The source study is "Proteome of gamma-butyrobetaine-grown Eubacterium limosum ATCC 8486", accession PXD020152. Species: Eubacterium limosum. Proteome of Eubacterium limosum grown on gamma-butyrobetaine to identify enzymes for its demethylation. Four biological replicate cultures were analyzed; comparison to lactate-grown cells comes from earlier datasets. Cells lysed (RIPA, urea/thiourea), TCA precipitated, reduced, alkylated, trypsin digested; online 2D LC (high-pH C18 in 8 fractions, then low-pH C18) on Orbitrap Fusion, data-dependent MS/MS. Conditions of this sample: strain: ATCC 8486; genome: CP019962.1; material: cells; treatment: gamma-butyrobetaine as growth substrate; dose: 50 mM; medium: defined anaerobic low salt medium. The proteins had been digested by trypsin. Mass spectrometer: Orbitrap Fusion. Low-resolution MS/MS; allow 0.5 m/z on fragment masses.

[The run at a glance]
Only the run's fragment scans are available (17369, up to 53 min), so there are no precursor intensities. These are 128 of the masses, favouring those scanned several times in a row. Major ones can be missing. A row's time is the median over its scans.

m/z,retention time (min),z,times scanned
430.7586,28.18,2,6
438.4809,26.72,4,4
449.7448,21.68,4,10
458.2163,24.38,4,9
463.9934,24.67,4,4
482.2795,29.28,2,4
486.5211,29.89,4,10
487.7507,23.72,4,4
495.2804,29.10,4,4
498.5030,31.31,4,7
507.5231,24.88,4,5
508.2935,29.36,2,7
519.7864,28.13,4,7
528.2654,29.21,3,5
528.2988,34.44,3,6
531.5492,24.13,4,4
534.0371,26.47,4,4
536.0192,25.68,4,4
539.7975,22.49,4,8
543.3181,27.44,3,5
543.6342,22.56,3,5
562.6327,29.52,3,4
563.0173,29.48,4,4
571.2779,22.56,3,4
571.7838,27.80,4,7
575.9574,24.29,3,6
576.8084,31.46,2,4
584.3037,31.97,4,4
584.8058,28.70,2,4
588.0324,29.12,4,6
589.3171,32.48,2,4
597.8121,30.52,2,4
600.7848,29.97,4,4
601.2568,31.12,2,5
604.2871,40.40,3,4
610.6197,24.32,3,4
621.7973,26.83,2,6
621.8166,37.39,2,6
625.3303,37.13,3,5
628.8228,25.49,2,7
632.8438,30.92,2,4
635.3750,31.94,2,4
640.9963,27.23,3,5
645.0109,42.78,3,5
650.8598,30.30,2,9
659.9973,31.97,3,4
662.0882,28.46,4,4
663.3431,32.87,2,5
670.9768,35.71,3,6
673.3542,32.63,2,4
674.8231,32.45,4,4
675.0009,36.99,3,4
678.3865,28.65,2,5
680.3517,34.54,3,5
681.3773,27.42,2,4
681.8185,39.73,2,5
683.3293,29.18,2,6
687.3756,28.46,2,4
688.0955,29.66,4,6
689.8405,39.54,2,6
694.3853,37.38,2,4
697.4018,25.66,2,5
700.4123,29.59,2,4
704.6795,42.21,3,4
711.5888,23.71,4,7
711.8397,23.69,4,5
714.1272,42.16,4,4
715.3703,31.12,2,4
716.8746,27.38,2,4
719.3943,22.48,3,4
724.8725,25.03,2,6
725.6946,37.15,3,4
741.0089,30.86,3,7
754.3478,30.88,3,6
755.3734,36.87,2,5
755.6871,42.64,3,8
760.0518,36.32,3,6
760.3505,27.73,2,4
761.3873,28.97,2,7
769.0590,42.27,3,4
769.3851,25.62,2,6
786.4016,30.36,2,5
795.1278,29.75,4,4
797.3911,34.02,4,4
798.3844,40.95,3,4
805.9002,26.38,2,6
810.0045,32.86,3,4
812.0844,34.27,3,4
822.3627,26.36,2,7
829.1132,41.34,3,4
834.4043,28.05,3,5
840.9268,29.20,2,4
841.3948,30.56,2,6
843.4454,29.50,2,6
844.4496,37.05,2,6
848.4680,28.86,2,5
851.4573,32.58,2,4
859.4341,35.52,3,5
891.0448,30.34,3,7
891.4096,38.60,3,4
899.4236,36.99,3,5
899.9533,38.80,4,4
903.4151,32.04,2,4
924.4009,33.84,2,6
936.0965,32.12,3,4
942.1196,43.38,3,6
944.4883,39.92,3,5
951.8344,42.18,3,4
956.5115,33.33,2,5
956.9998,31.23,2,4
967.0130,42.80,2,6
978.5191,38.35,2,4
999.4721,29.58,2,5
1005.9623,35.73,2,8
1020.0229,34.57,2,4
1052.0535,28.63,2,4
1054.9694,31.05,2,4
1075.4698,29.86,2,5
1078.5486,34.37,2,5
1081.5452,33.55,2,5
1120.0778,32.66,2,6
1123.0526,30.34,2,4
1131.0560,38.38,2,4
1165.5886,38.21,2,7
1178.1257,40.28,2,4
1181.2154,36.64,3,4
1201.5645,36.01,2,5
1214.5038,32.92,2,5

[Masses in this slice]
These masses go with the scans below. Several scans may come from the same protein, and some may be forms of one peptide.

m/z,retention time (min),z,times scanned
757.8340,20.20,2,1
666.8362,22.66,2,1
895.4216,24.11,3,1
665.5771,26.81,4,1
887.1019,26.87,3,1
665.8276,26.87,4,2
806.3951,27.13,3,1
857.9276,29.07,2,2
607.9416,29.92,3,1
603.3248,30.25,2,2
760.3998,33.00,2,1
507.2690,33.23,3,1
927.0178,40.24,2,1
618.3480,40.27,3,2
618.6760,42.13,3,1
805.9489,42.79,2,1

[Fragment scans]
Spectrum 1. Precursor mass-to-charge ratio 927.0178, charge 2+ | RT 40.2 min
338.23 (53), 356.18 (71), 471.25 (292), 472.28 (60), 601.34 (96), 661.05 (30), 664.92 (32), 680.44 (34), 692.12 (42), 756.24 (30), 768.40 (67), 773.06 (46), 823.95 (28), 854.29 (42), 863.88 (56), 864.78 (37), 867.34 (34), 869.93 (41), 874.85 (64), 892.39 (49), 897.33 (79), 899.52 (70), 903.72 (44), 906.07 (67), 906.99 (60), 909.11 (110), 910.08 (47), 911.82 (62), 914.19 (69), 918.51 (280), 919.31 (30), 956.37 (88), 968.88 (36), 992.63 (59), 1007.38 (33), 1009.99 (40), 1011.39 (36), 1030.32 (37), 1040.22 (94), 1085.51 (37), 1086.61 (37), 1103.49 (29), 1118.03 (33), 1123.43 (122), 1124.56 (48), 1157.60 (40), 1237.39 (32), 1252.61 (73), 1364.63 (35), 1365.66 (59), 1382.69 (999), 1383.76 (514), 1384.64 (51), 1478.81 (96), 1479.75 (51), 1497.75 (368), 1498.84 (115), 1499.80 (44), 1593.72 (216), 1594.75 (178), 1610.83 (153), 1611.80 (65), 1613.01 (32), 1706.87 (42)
Identified fragments: 338.23 [b3-H2O], 356.18 [b3], 471.25 [b4], 472.28 [b4 M+1], 601.34 [y5], 768.40 [b7], 869.93 [y15 2+], 897.33 [b8], 956.37 [y8], 1085.51 [y9], 1123.43 [b10], 1124.56 [b10 M+1], 1252.61 [b11], 1364.63 [y12-H2O], 1382.69 [y12], 1383.76 [y12 M+1], 1478.81 [b13], 1497.75 [y13], 1498.84 [y13 M+1], 1593.72 [b14], 1594.75 [b14 M+1], 1610.83 [y14], 1611.80 [y14 M+1], 1706.87 [b15]
Sequences that fit:
  NKLDPEAEILEILDIK (prob. 99%)
Protein: Ig-like domain-containing protein (PTZ04_20525, A0ABT5UUK4)

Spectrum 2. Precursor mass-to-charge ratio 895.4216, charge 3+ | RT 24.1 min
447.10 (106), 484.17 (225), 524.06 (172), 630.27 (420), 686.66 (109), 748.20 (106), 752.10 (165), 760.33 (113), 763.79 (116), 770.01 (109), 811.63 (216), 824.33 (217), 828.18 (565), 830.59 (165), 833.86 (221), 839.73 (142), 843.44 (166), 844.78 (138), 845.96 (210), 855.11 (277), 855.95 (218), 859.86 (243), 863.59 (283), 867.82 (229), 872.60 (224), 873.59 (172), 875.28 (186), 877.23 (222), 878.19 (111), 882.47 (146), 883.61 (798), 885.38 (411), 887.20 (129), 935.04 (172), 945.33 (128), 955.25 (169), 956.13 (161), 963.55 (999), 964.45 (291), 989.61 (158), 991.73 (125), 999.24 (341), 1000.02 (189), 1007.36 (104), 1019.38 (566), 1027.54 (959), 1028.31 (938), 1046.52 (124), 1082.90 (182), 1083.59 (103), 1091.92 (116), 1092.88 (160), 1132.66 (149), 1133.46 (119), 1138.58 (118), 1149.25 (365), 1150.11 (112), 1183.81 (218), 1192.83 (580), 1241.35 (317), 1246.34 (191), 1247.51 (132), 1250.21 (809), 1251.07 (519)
Identified fragments: 630.27 [b6], 770.01 [y15 2+], 833.86 [y16 2+ or y25 3+], 935.04 [y18 2+], 963.55 [y19 2+], 999.24 [y20 2+], 1027.54 [y21 2+], 1091.92 [b23 2+ or y22 2+], 1149.25 [y23 2+], 1192.83 [y24 2+], 1250.21 [y25 2+]
Sequences that fit:
  ALDSNEGAGTTQTYNDGGSGDGNIIKK isolated at M+1 (prob. 90%)
Protein: Ig-like domain-containing protein (PTZ04_20525, A0ABT5UUK4)

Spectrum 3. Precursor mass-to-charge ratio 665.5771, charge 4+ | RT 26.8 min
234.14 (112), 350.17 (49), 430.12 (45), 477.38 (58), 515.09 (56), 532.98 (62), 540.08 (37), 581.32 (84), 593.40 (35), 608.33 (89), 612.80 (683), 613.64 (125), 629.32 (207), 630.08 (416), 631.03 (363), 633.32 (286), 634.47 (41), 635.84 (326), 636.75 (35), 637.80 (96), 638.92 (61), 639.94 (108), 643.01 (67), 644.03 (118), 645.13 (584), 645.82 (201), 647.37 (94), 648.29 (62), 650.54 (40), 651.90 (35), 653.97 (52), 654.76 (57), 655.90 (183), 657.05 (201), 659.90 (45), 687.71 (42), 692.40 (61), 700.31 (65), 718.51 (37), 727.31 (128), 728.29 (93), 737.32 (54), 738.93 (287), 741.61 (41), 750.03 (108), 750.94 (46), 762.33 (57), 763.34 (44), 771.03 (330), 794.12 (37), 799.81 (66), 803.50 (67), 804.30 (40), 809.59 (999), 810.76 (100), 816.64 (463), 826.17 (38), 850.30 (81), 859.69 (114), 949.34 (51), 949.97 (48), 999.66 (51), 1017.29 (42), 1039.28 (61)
Identified fragments: 234.14 [y2], 350.17 [b3], 477.38 [y4], 581.32 [y11 2+], 633.32 [b17 3+], 645.13 [y18 3+], 700.31 [b12 2+], 727.31 [b6], 737.32 [y14 2+], 750.03 [b13 2+], 762.33 [y7], 771.03 [y21 3+ or b21 3+], 809.59 [b22 3+], 816.64 [y22 3+], 859.69 [y16 2+]
Sequences that fit:
  IVHFDDSKDEVNVVDNAVADKDSK (prob. 99%)
Protein: Ig-like domain-containing protein (PTZ04_20525, A0ABT5UUK4)

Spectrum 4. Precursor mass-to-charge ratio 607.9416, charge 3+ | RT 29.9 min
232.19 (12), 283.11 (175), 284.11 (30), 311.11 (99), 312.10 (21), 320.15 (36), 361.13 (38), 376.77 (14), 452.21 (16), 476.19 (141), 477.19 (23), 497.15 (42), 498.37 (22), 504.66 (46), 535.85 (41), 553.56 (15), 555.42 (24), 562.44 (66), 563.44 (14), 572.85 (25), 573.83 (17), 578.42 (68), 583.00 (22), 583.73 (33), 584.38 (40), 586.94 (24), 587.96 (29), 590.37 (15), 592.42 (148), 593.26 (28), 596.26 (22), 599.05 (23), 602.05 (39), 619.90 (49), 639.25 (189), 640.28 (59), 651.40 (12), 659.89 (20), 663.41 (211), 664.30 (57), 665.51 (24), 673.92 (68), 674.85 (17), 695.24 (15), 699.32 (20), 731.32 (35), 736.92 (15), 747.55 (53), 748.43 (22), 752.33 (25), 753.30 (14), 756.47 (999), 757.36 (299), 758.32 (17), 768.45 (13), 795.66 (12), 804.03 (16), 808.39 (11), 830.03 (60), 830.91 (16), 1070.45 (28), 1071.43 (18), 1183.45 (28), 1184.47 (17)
Identified fragments: 283.11 [a2], 311.11 [b2], 320.15 [y5 2+], 361.13 [y3], 476.19 [y4], 477.19 [y4 M+1], 497.15 [b3], 535.85 [b8 2+], 562.44 [y9 2+], 592.42 [b9 2+], 619.90 [y10 2+], 639.25 [y5], 640.28 [y5 M+1], 663.41 [y11 2+], 673.92 [b10 2+], 731.32 [b11 2+], 752.33 [y6], 753.30 [y6 M+1], 756.47 [y12 2+], 830.03 [y13 2+], 1070.45 [b8], 1071.43 [b8 M+1], 1183.45 [b9], 1184.47 [b9 M+1]
Sequences that fit:
  YFWSDNKELYDEGR (prob. 99%)
Protein: Ig-like domain-containing protein (PTZ04_20525, A0ABT5UUK4)

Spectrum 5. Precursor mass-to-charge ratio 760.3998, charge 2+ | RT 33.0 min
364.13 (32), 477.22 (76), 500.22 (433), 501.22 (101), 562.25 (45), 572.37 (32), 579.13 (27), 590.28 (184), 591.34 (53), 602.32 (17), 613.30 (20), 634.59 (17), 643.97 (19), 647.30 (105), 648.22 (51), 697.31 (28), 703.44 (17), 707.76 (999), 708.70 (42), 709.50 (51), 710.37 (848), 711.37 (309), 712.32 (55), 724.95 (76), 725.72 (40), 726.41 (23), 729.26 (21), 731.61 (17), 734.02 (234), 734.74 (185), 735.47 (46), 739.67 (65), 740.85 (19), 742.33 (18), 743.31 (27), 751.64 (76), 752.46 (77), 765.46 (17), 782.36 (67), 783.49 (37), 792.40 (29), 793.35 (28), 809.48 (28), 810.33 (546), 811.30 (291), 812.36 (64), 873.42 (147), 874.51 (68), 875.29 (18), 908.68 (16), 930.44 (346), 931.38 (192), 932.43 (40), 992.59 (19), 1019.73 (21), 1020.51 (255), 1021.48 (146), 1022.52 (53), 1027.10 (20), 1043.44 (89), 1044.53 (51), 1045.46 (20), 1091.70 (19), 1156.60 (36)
Identified fragments: 364.13 [b3], 477.22 [b4], 500.22 [y4], 501.22 [y4 M+1], 562.25 [a5], 572.37 [b5-H2O], 590.28 [b5], 591.34 [b5 M+1], 613.30 [y5], 647.30 [b6], 648.22 [b6 M+1], 710.37 [y6], 711.37 [y6 M+1], 724.95 [y12 2+], 782.36 [a7], 792.40 [b7-H2O], 810.33 [b7], 811.30 [b7 M+1], 873.42 [y7], 874.51 [y7 M+1], 930.44 [y8], 931.38 [y8 M+1], 1020.51 [b9], 1021.48 [b9 M+1], 1043.44 [y9], 1044.53 [y9 M+1], 1156.60 [y10]
Sequences that fit:
  AYEILGYPLPNNR (prob. 99%)
Protein: Ig-like domain-containing protein (PTZ04_20525, A0ABT5UUK4)

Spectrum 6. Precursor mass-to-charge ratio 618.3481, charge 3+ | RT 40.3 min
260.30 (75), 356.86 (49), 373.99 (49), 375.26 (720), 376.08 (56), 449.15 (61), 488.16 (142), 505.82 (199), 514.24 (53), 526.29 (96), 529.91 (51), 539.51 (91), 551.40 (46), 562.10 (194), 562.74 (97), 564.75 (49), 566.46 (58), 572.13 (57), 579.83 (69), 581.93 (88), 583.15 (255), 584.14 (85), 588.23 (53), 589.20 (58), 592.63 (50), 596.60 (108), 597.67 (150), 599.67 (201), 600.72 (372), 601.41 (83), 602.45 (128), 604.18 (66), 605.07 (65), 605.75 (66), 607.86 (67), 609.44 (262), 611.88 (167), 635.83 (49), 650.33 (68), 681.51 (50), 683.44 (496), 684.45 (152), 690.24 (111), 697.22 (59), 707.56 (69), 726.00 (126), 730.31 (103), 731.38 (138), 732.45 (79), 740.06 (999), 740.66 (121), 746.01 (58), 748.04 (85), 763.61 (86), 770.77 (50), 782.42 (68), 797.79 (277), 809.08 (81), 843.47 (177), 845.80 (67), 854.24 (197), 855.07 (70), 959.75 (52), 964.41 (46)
Identified fragments: 260.30 [y2], 375.26 [y3], 376.08 [y3 M+1], 449.15 [b8 2+], 488.16 [y4], 505.82 [b9 2+], 562.10 [b10 2+], 601.41 [y5], 683.44 [b12 2+], 697.22 [b6], 730.31 [y6], 740.06 [b13 2+], 843.47 [y7], 854.24 [b15 2+]
Sequences that fit:
  NKLDPEAEILEILDIK (prob. 99%)
Protein: Ig-like domain-containing protein (PTZ04_20525, A0ABT5UUK4)

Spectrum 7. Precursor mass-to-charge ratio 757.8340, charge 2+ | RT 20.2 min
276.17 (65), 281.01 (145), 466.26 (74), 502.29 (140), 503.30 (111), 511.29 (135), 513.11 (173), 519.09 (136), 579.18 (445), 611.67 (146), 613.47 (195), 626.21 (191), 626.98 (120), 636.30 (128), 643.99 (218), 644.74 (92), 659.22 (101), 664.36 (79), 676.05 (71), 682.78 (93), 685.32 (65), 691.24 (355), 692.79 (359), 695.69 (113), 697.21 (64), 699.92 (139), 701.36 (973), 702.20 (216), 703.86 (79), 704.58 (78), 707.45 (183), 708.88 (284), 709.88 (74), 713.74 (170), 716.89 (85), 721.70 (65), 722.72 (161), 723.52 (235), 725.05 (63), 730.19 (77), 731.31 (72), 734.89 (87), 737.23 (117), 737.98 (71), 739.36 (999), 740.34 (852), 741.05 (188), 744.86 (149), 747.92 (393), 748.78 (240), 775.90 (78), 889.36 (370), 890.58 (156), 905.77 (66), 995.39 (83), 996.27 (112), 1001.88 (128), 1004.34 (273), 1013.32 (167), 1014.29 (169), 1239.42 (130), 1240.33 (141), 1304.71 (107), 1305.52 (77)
Identified fragments: 276.17 [y2], 502.29 [y4], 511.29 [b5], 626.21 [b6], 685.32 [a7], 701.36 [y13 2+], 889.36 [y8], 995.39 [b10-H2O], 996.27 [b10-NH3], 1004.34 [y9], 1013.32 [b10], 1239.42 [b12]
Sequences that fit:
  IPGQDN(+0.98)SGNEPEKE (prob. 98%)
Protein: Membrane insertase YidC/Oxa/ALB C-terminal domain-containing protein (B2M23_03165, A0AAC9W205)

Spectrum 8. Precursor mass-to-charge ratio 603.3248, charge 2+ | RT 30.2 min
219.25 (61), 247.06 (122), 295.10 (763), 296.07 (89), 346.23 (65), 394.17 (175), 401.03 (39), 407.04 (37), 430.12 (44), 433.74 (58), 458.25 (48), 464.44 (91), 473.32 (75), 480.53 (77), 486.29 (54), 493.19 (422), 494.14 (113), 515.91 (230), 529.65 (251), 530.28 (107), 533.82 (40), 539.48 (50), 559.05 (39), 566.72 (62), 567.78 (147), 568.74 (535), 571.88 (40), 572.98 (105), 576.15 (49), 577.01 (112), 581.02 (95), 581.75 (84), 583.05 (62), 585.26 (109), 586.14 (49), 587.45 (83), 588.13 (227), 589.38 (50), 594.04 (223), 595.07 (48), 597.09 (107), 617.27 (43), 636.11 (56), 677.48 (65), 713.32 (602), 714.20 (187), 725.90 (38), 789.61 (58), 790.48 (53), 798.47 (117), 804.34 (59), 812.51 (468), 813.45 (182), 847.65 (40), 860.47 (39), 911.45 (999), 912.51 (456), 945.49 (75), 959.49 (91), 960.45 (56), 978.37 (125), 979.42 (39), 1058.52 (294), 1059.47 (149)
Identified fragments: no ion series assigned
Sequences that fit: no peptide assigned

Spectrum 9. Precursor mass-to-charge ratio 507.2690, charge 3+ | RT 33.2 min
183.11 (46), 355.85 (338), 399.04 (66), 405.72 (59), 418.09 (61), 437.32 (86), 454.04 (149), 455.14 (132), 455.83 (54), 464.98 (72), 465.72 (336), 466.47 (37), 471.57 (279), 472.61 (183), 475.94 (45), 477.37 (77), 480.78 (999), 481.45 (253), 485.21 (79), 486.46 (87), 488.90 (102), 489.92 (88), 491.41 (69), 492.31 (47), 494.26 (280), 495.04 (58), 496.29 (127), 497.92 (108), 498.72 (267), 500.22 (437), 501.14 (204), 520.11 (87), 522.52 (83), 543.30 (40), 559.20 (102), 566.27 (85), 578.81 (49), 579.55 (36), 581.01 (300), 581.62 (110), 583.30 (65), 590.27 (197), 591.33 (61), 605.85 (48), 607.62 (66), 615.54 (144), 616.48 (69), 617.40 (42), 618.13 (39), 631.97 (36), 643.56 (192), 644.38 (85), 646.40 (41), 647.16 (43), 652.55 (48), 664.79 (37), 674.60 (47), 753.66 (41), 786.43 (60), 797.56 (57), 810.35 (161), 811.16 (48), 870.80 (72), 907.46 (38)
The same neutral mass as scan 5, at another charge and at about the same time. Recurring here: scan 5's b4, b5, b6, b7 and y4.
Identified fragments: 355.85 [y6 2+], 405.72 [b7 2+], 437.32 [y7 2+], 454.04 [b8 2+], 465.72 [y8 2+], 477.37 [b4], 500.22 [y4], 522.52 [y9 2+], 559.20 [b10 2+], 578.81 [y10 2+], 590.27 [b5], 591.33 [b5 M+1], 643.56 [y11 2+], 647.16 [b6], 810.35 [b7], 811.16 [b7 M+1], 907.46 [b8]
Sequences that fit:
  AYEILGYPLPNNR (prob. 99%)
Protein: Ig-like domain-containing protein (PTZ04_20525, A0ABT5UUK4)

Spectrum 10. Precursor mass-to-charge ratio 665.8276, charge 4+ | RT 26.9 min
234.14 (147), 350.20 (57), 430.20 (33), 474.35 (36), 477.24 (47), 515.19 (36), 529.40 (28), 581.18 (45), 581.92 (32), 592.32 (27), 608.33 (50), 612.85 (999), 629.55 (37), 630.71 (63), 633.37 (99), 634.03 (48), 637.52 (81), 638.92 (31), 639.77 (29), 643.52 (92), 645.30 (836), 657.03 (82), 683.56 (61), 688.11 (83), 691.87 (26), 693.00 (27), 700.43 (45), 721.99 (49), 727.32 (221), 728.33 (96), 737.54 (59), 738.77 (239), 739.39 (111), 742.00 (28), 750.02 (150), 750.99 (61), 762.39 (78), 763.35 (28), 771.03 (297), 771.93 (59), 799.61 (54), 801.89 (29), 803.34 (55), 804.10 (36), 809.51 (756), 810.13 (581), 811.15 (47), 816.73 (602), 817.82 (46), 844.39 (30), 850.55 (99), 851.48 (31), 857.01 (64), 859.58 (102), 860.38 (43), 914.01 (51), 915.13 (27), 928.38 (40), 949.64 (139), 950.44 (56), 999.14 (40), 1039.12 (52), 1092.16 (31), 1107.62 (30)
Identified fragments: 234.14 [y2], 350.20 [b3], 477.24 [y4], 592.32 [y5], 633.37 [b17 3+], 643.52 [b11 2+], 645.30 [y18 3+], 688.11 [y13 2+], 700.43 [b12 2+], 727.32 [b6], 728.33 [b6 M+1], 737.54 [y14 2+], 750.02 [b13 2+], 762.39 [y7], 763.35 [y7 M+1], 771.03 [y21 3+ or b21 3+], 799.61 [b14 2+], 801.89 [y15 2+], 809.51 [b22 3+], 816.73 [y22 3+], 850.55 [y16-H2O 2+], 857.01 [b15 2+], 859.58 [y16 2+], 914.01 [b16 2+], 949.64 [b17 2+], 999.14 [b18 2+], 1092.16 [b20 2+]
Sequences that fit:
  IVHFDDSKDEVNVVDNAVADKDSK isolated at M+1 (prob. 99%)
Protein: Ig-like domain-containing protein (PTZ04_20525, A0ABT5UUK4)

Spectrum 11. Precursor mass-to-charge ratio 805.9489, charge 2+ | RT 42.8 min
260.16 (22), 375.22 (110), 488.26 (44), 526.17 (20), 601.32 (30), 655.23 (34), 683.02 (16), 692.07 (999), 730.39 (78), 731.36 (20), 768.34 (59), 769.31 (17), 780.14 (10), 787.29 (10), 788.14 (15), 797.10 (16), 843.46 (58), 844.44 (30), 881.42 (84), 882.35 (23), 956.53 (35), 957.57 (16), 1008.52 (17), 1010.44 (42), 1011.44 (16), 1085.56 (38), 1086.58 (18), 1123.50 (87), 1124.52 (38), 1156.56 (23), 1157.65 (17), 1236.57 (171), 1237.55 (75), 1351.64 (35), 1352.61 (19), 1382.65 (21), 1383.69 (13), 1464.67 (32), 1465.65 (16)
Relative to scan 1, this peptide measures about 242.14 Da lighter. Recurring here: that scan's y5, y8, y9 and y12. Moved by the same mass: that scan's b7 to 526.17 (b5 here), b8 to 655.23 (b6 here), b10 to 881.42 (b8 here), b11 to 1010.44 (b9 here), b13 to 1236.57 (b11 here).
Identified fragments: 260.16 [y2], 375.22 [y3], 488.26 [y4], 526.17 [b5], 601.32 [y5], 655.23 [b6], 692.07 [y12 2+], 730.39 [y6], 731.36 [y6 M+1], 768.34 [b7], 769.31 [b7 M+1], 843.46 [y7], 844.44 [y7 M+1], 881.42 [b8], 882.35 [b8 M+1], 956.53 [y8], 957.57 [y8 M+1], 1010.44 [b9], 1011.44 [b9 M+1], 1085.56 [y9], 1086.58 [y9 M+1], 1123.50 [b10], 1124.52 [b10 M+1], 1156.56 [y10], 1157.65 [y10 M+1], 1236.57 [b11], 1237.55 [b11 M+1], 1351.64 [b12], 1352.61 [b12 M+1], 1382.65 [y12], 1383.69 [y12 M+1], 1464.67 [b13], 1465.65 [b13 M+1]
Sequences that fit:
  LDPEAEILEILDIK (prob. 99%)
Protein: Ig-like domain-containing protein (PTZ04_20525, A0ABT5UUK4)

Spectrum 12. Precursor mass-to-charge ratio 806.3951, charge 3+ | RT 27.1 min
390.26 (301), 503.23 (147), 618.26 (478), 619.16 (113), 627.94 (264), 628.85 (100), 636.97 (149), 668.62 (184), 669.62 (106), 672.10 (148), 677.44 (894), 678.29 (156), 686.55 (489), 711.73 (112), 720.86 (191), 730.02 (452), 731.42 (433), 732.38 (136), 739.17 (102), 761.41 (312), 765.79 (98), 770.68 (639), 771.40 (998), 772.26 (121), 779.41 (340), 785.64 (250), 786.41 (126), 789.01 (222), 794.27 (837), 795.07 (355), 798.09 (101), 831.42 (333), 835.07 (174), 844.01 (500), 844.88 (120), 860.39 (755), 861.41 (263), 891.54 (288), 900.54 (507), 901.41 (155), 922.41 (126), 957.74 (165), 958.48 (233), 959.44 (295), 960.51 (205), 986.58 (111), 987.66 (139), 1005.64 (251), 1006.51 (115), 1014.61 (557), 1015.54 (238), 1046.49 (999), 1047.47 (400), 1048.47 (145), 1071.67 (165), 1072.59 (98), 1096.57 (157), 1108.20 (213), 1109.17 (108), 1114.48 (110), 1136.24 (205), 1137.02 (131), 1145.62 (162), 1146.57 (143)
Identified fragments: 390.26 [y3], 503.23 [y4], 618.26 [y5], 619.16 [y5 M+1], 627.94 [b12-H2O 2+], 636.97 [b12 2+], 677.44 [b13-H2O 2+], 686.55 [b13 2+], 720.86 [b14-H2O 2+], 730.02 [b14 2+], 731.42 [y6], 732.38 [y6 M+1], 779.41 [b15 2+], 794.27 [y15 2+], 831.42 [b7], 844.01 [b16 2+], 860.39 [y7], 861.41 [y7 M+1], 891.54 [b17-H2O 2+], 900.54 [b17 2+], 922.41 [y17 2+], 959.44 [y8], 960.51 [y8 M+1], 986.58 [y18 2+], 1005.64 [b19-H2O 2+], 1014.61 [b19 2+], 1046.49 [y9], 1047.47 [y9 M+1], 1071.67 [b20 2+], 1108.20 [y20 2+], 1114.48 [b10], 1136.24 [b21 2+], 1145.62 [y10], 1146.57 [y10 M+1]
Sequences that fit:
  TTNEEKQPEGGTVSVELDLNEK (prob. 99%)
Protein: Ig-like domain-containing protein (PTZ04_20525, A0ABT5UUK4)

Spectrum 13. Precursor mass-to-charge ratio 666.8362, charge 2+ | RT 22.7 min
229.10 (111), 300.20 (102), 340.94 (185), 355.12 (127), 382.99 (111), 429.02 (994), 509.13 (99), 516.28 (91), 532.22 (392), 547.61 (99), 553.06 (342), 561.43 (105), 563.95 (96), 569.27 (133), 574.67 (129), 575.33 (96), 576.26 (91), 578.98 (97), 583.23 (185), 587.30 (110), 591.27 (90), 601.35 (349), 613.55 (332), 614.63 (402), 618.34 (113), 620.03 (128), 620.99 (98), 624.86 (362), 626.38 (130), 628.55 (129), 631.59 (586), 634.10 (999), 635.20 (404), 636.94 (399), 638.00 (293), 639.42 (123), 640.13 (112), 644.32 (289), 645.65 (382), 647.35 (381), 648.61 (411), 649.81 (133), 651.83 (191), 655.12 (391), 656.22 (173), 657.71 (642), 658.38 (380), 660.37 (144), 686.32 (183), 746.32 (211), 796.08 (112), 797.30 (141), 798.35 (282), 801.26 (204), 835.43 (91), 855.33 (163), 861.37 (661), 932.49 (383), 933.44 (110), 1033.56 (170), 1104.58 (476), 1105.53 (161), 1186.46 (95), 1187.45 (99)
Identified fragments: 229.10 [b2], 300.20 [b3], 382.99 [b4-H2O], 532.22 [y5], 553.06 [y11 2+], 569.27 [b6-H2O], 587.30 [b6], 647.35 [y6], 657.71 [precursor-H2O 2+], 686.32 [b7], 746.32 [y7], 801.26 [b8], 861.37 [y8], 932.49 [y9], 933.44 [y9 M+1], 1033.56 [y10], 1104.58 [y11], 1105.53 [y11 M+1], 1186.46 [b12]
Sequences that fit:
  VEATADVDGTQVK (prob. 99%)
Protein: Ig-like domain-containing protein (PTZ04_20525, A0ABT5UUK4)

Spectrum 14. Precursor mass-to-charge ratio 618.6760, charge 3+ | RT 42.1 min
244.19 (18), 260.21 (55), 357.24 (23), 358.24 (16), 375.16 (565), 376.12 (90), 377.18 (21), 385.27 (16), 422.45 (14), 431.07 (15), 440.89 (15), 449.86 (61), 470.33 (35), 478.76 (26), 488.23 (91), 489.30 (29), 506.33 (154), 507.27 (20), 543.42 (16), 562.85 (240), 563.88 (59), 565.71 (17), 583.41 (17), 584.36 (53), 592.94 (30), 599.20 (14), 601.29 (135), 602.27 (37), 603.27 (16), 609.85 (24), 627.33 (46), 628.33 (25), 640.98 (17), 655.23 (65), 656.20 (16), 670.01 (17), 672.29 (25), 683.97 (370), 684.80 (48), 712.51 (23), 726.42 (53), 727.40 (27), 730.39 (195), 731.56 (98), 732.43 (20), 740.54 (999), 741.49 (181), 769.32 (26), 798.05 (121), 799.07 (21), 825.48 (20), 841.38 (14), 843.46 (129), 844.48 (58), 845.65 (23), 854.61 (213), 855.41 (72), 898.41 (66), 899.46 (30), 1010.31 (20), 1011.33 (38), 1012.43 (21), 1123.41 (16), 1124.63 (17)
Compared with scan 6, the neutral mass is about 0.98 Da heavier. Recurring here: scan 6's b13 2+, b15 2+, y2, y3, y4, y5, y6 and y7.
Identified fragments: 260.21 [y2], 375.16 [y3], 376.12 [y3 M+1], 449.86 [b8 2+], 478.76 [y8 2+], 488.23 [y4], 489.30 [y4 M+1], 506.33 [b9 2+], 562.85 [b10 2+], 584.36 [y5-NH3], 601.29 [y5], 602.27 [y5 M+1], 627.33 [b11 2+], 683.97 [b12 2+], 730.39 [y6], 731.56 [y6 M+1], 740.54 [b13 2+], 769.32 [b7], 798.05 [b14 2+], 843.46 [y7], 844.48 [y7 M+1], 854.61 [b15 2+], 898.41 [b8], 899.46 [b8 M+1], 1011.33 [b9], 1012.43 [b9 M+1]
Sequences that fit:
  N(+0.98)KLDPEAEILEILDIK (prob. 98%)
Protein: Ig-like domain-containing protein (PTZ04_20525, A0ABT5UUK4)

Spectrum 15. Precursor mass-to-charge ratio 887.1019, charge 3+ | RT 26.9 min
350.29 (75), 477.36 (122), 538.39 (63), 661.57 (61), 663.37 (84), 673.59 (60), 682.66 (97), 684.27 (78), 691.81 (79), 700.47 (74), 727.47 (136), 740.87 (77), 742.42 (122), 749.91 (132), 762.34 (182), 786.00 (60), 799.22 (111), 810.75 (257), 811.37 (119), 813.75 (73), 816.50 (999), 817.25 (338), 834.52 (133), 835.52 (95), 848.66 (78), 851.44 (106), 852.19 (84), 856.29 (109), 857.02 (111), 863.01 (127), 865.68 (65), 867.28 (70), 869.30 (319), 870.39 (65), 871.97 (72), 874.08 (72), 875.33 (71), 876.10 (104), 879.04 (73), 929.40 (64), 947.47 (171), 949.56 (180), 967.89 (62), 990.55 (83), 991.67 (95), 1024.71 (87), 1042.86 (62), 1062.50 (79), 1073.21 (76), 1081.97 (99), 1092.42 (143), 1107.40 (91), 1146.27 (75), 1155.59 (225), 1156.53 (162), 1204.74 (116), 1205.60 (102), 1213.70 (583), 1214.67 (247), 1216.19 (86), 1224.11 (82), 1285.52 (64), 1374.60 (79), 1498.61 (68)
Same neutral mass as scan 3, at another charge and at about the same time. Recurring here: that scan's b3, b6, b12 2+, b13 2+, y4 and y7.
Identified fragments: 350.29 [b3], 477.36 [y4], 663.37 [y6], 700.47 [b12 2+], 727.47 [b6], 740.87 [b13-H2O 2+], 749.91 [b13 2+], 762.34 [y7], 816.50 [y22 3+ or y8-NH3], 857.02 [b15 2+], 929.40 [y9-H2O], 947.47 [y9], 949.56 [b17 2+], 1024.71 [y19 2+], 1062.50 [y10], 1073.21 [y20-H2O 2+], 1081.97 [y20 2+], 1092.42 [b20 2+], 1155.59 [y21 2+], 1204.74 [b22-H2O 2+], 1213.70 [b22 2+], 1224.11 [y22 2+], 1285.52 [b11], 1374.60 [y13], 1498.61 [b13]
Sequences that fit:
  IVHFDDSKDEVNVVDNAVADKDSK (prob. 99%)
Protein: Ig-like domain-containing protein (PTZ04_20525, A0ABT5UUK4)

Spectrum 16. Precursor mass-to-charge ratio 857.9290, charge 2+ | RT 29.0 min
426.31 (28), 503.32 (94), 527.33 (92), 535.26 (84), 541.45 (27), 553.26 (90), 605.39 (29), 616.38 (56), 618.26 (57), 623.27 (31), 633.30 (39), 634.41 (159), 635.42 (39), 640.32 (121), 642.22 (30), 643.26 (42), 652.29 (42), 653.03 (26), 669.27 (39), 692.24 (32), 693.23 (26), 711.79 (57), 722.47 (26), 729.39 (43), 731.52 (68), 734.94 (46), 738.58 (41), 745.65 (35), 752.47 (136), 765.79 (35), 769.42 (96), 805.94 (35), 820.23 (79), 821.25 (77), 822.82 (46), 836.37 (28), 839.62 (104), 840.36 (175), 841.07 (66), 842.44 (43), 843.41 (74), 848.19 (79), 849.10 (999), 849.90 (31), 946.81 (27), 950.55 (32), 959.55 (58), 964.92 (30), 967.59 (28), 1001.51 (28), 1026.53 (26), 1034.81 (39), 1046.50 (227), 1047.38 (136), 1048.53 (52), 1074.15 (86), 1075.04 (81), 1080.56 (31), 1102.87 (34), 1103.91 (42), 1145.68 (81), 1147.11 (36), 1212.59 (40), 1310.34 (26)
Against scan 12, this peptide measures about 702.32 Da lighter. Shared peaks include scan 12's y4, y5, y6, y8, y9 and y10.
Identified fragments: 503.32 [y4], 553.26 [b6-NH3], 618.26 [y5], 669.27 [b7], 731.52 [y6], 842.44 [y7-H2O], 843.41 [y7-NH3], 849.10 [precursor-H2O 2+], 959.55 [y8], 967.59 [b10-NH3], 1046.50 [y9], 1047.38 [y9 M+1], 1080.56 [b11-NH3], 1145.68 [y10], 1212.59 [b12]
Sequences that fit:
  QPEGGTVSVELDLNEK (prob. 99%)
Protein: Ig-like domain-containing protein (PTZ04_20525, A0ABT5UUK4)

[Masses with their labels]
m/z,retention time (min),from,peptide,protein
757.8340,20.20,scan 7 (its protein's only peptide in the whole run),IPGQDN(+0.98)SGNEPEKE,Membrane insertase YidC/Oxa/ALB C-terminal domain-containing protein (A0AAC9W205) (rests on one peptide)
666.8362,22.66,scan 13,VEATADVDGTQVK,Ig-like domain-containing protein (A0ABT5UUK4)
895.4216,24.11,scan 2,ALDSNEGAGTTQTYNDGGSGDGNIIKK isolated at M+1,Ig-like domain-containing protein (A0ABT5UUK4)
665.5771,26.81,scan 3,IVHFDDSKDEVNVVDNAVADKDSK,Ig-like domain-containing protein (A0ABT5UUK4)
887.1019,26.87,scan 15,IVHFDDSKDEVNVVDNAVADKDSK,Ig-like domain-containing protein (A0ABT5UUK4)
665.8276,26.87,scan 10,IVHFDDSKDEVNVVDNAVADKDSK isolated at M+1,Ig-like domain-containing protein (A0ABT5UUK4)
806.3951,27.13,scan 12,TTNEEKQPEGGTVSVELDLNEK,Ig-like domain-containing protein (A0ABT5UUK4)
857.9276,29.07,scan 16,QPEGGTVSVELDLNEK,Ig-like domain-containing protein (A0ABT5UUK4)
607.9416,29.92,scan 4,YFWSDNKELYDEGR,Ig-like domain-containing protein (A0ABT5UUK4)
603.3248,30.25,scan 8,unknown,-
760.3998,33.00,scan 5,AYEILGYPLPNNR,Ig-like domain-containing protein (A0ABT5UUK4)
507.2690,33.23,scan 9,AYEILGYPLPNNR,Ig-like domain-containing protein (A0ABT5UUK4)
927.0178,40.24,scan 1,NKLDPEAEILEILDIK,Ig-like domain-containing protein (A0ABT5UUK4)
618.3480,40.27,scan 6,NKLDPEAEILEILDIK,Ig-like domain-containing protein (A0ABT5UUK4)
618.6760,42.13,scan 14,N(+0.98)KLDPEAEILEILDIK,Ig-like domain-containing protein (A0ABT5UUK4)
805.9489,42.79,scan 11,LDPEAEILEILDIK,Ig-like domain-containing protein (A0ABT5UUK4)

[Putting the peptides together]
- Scans 1, 2, 3, 4, 5, 6, 9, 10, 11, 12, 13, 14, 15 and 16: 9 peptides of Ig-like domain-containing protein (PTZ04_20525, A0ABT5UUK4). These scans cover residues 74-86, 103-116, 283-295, 327-342, 347-368, 377-400 and 501-527 of its 582 residues.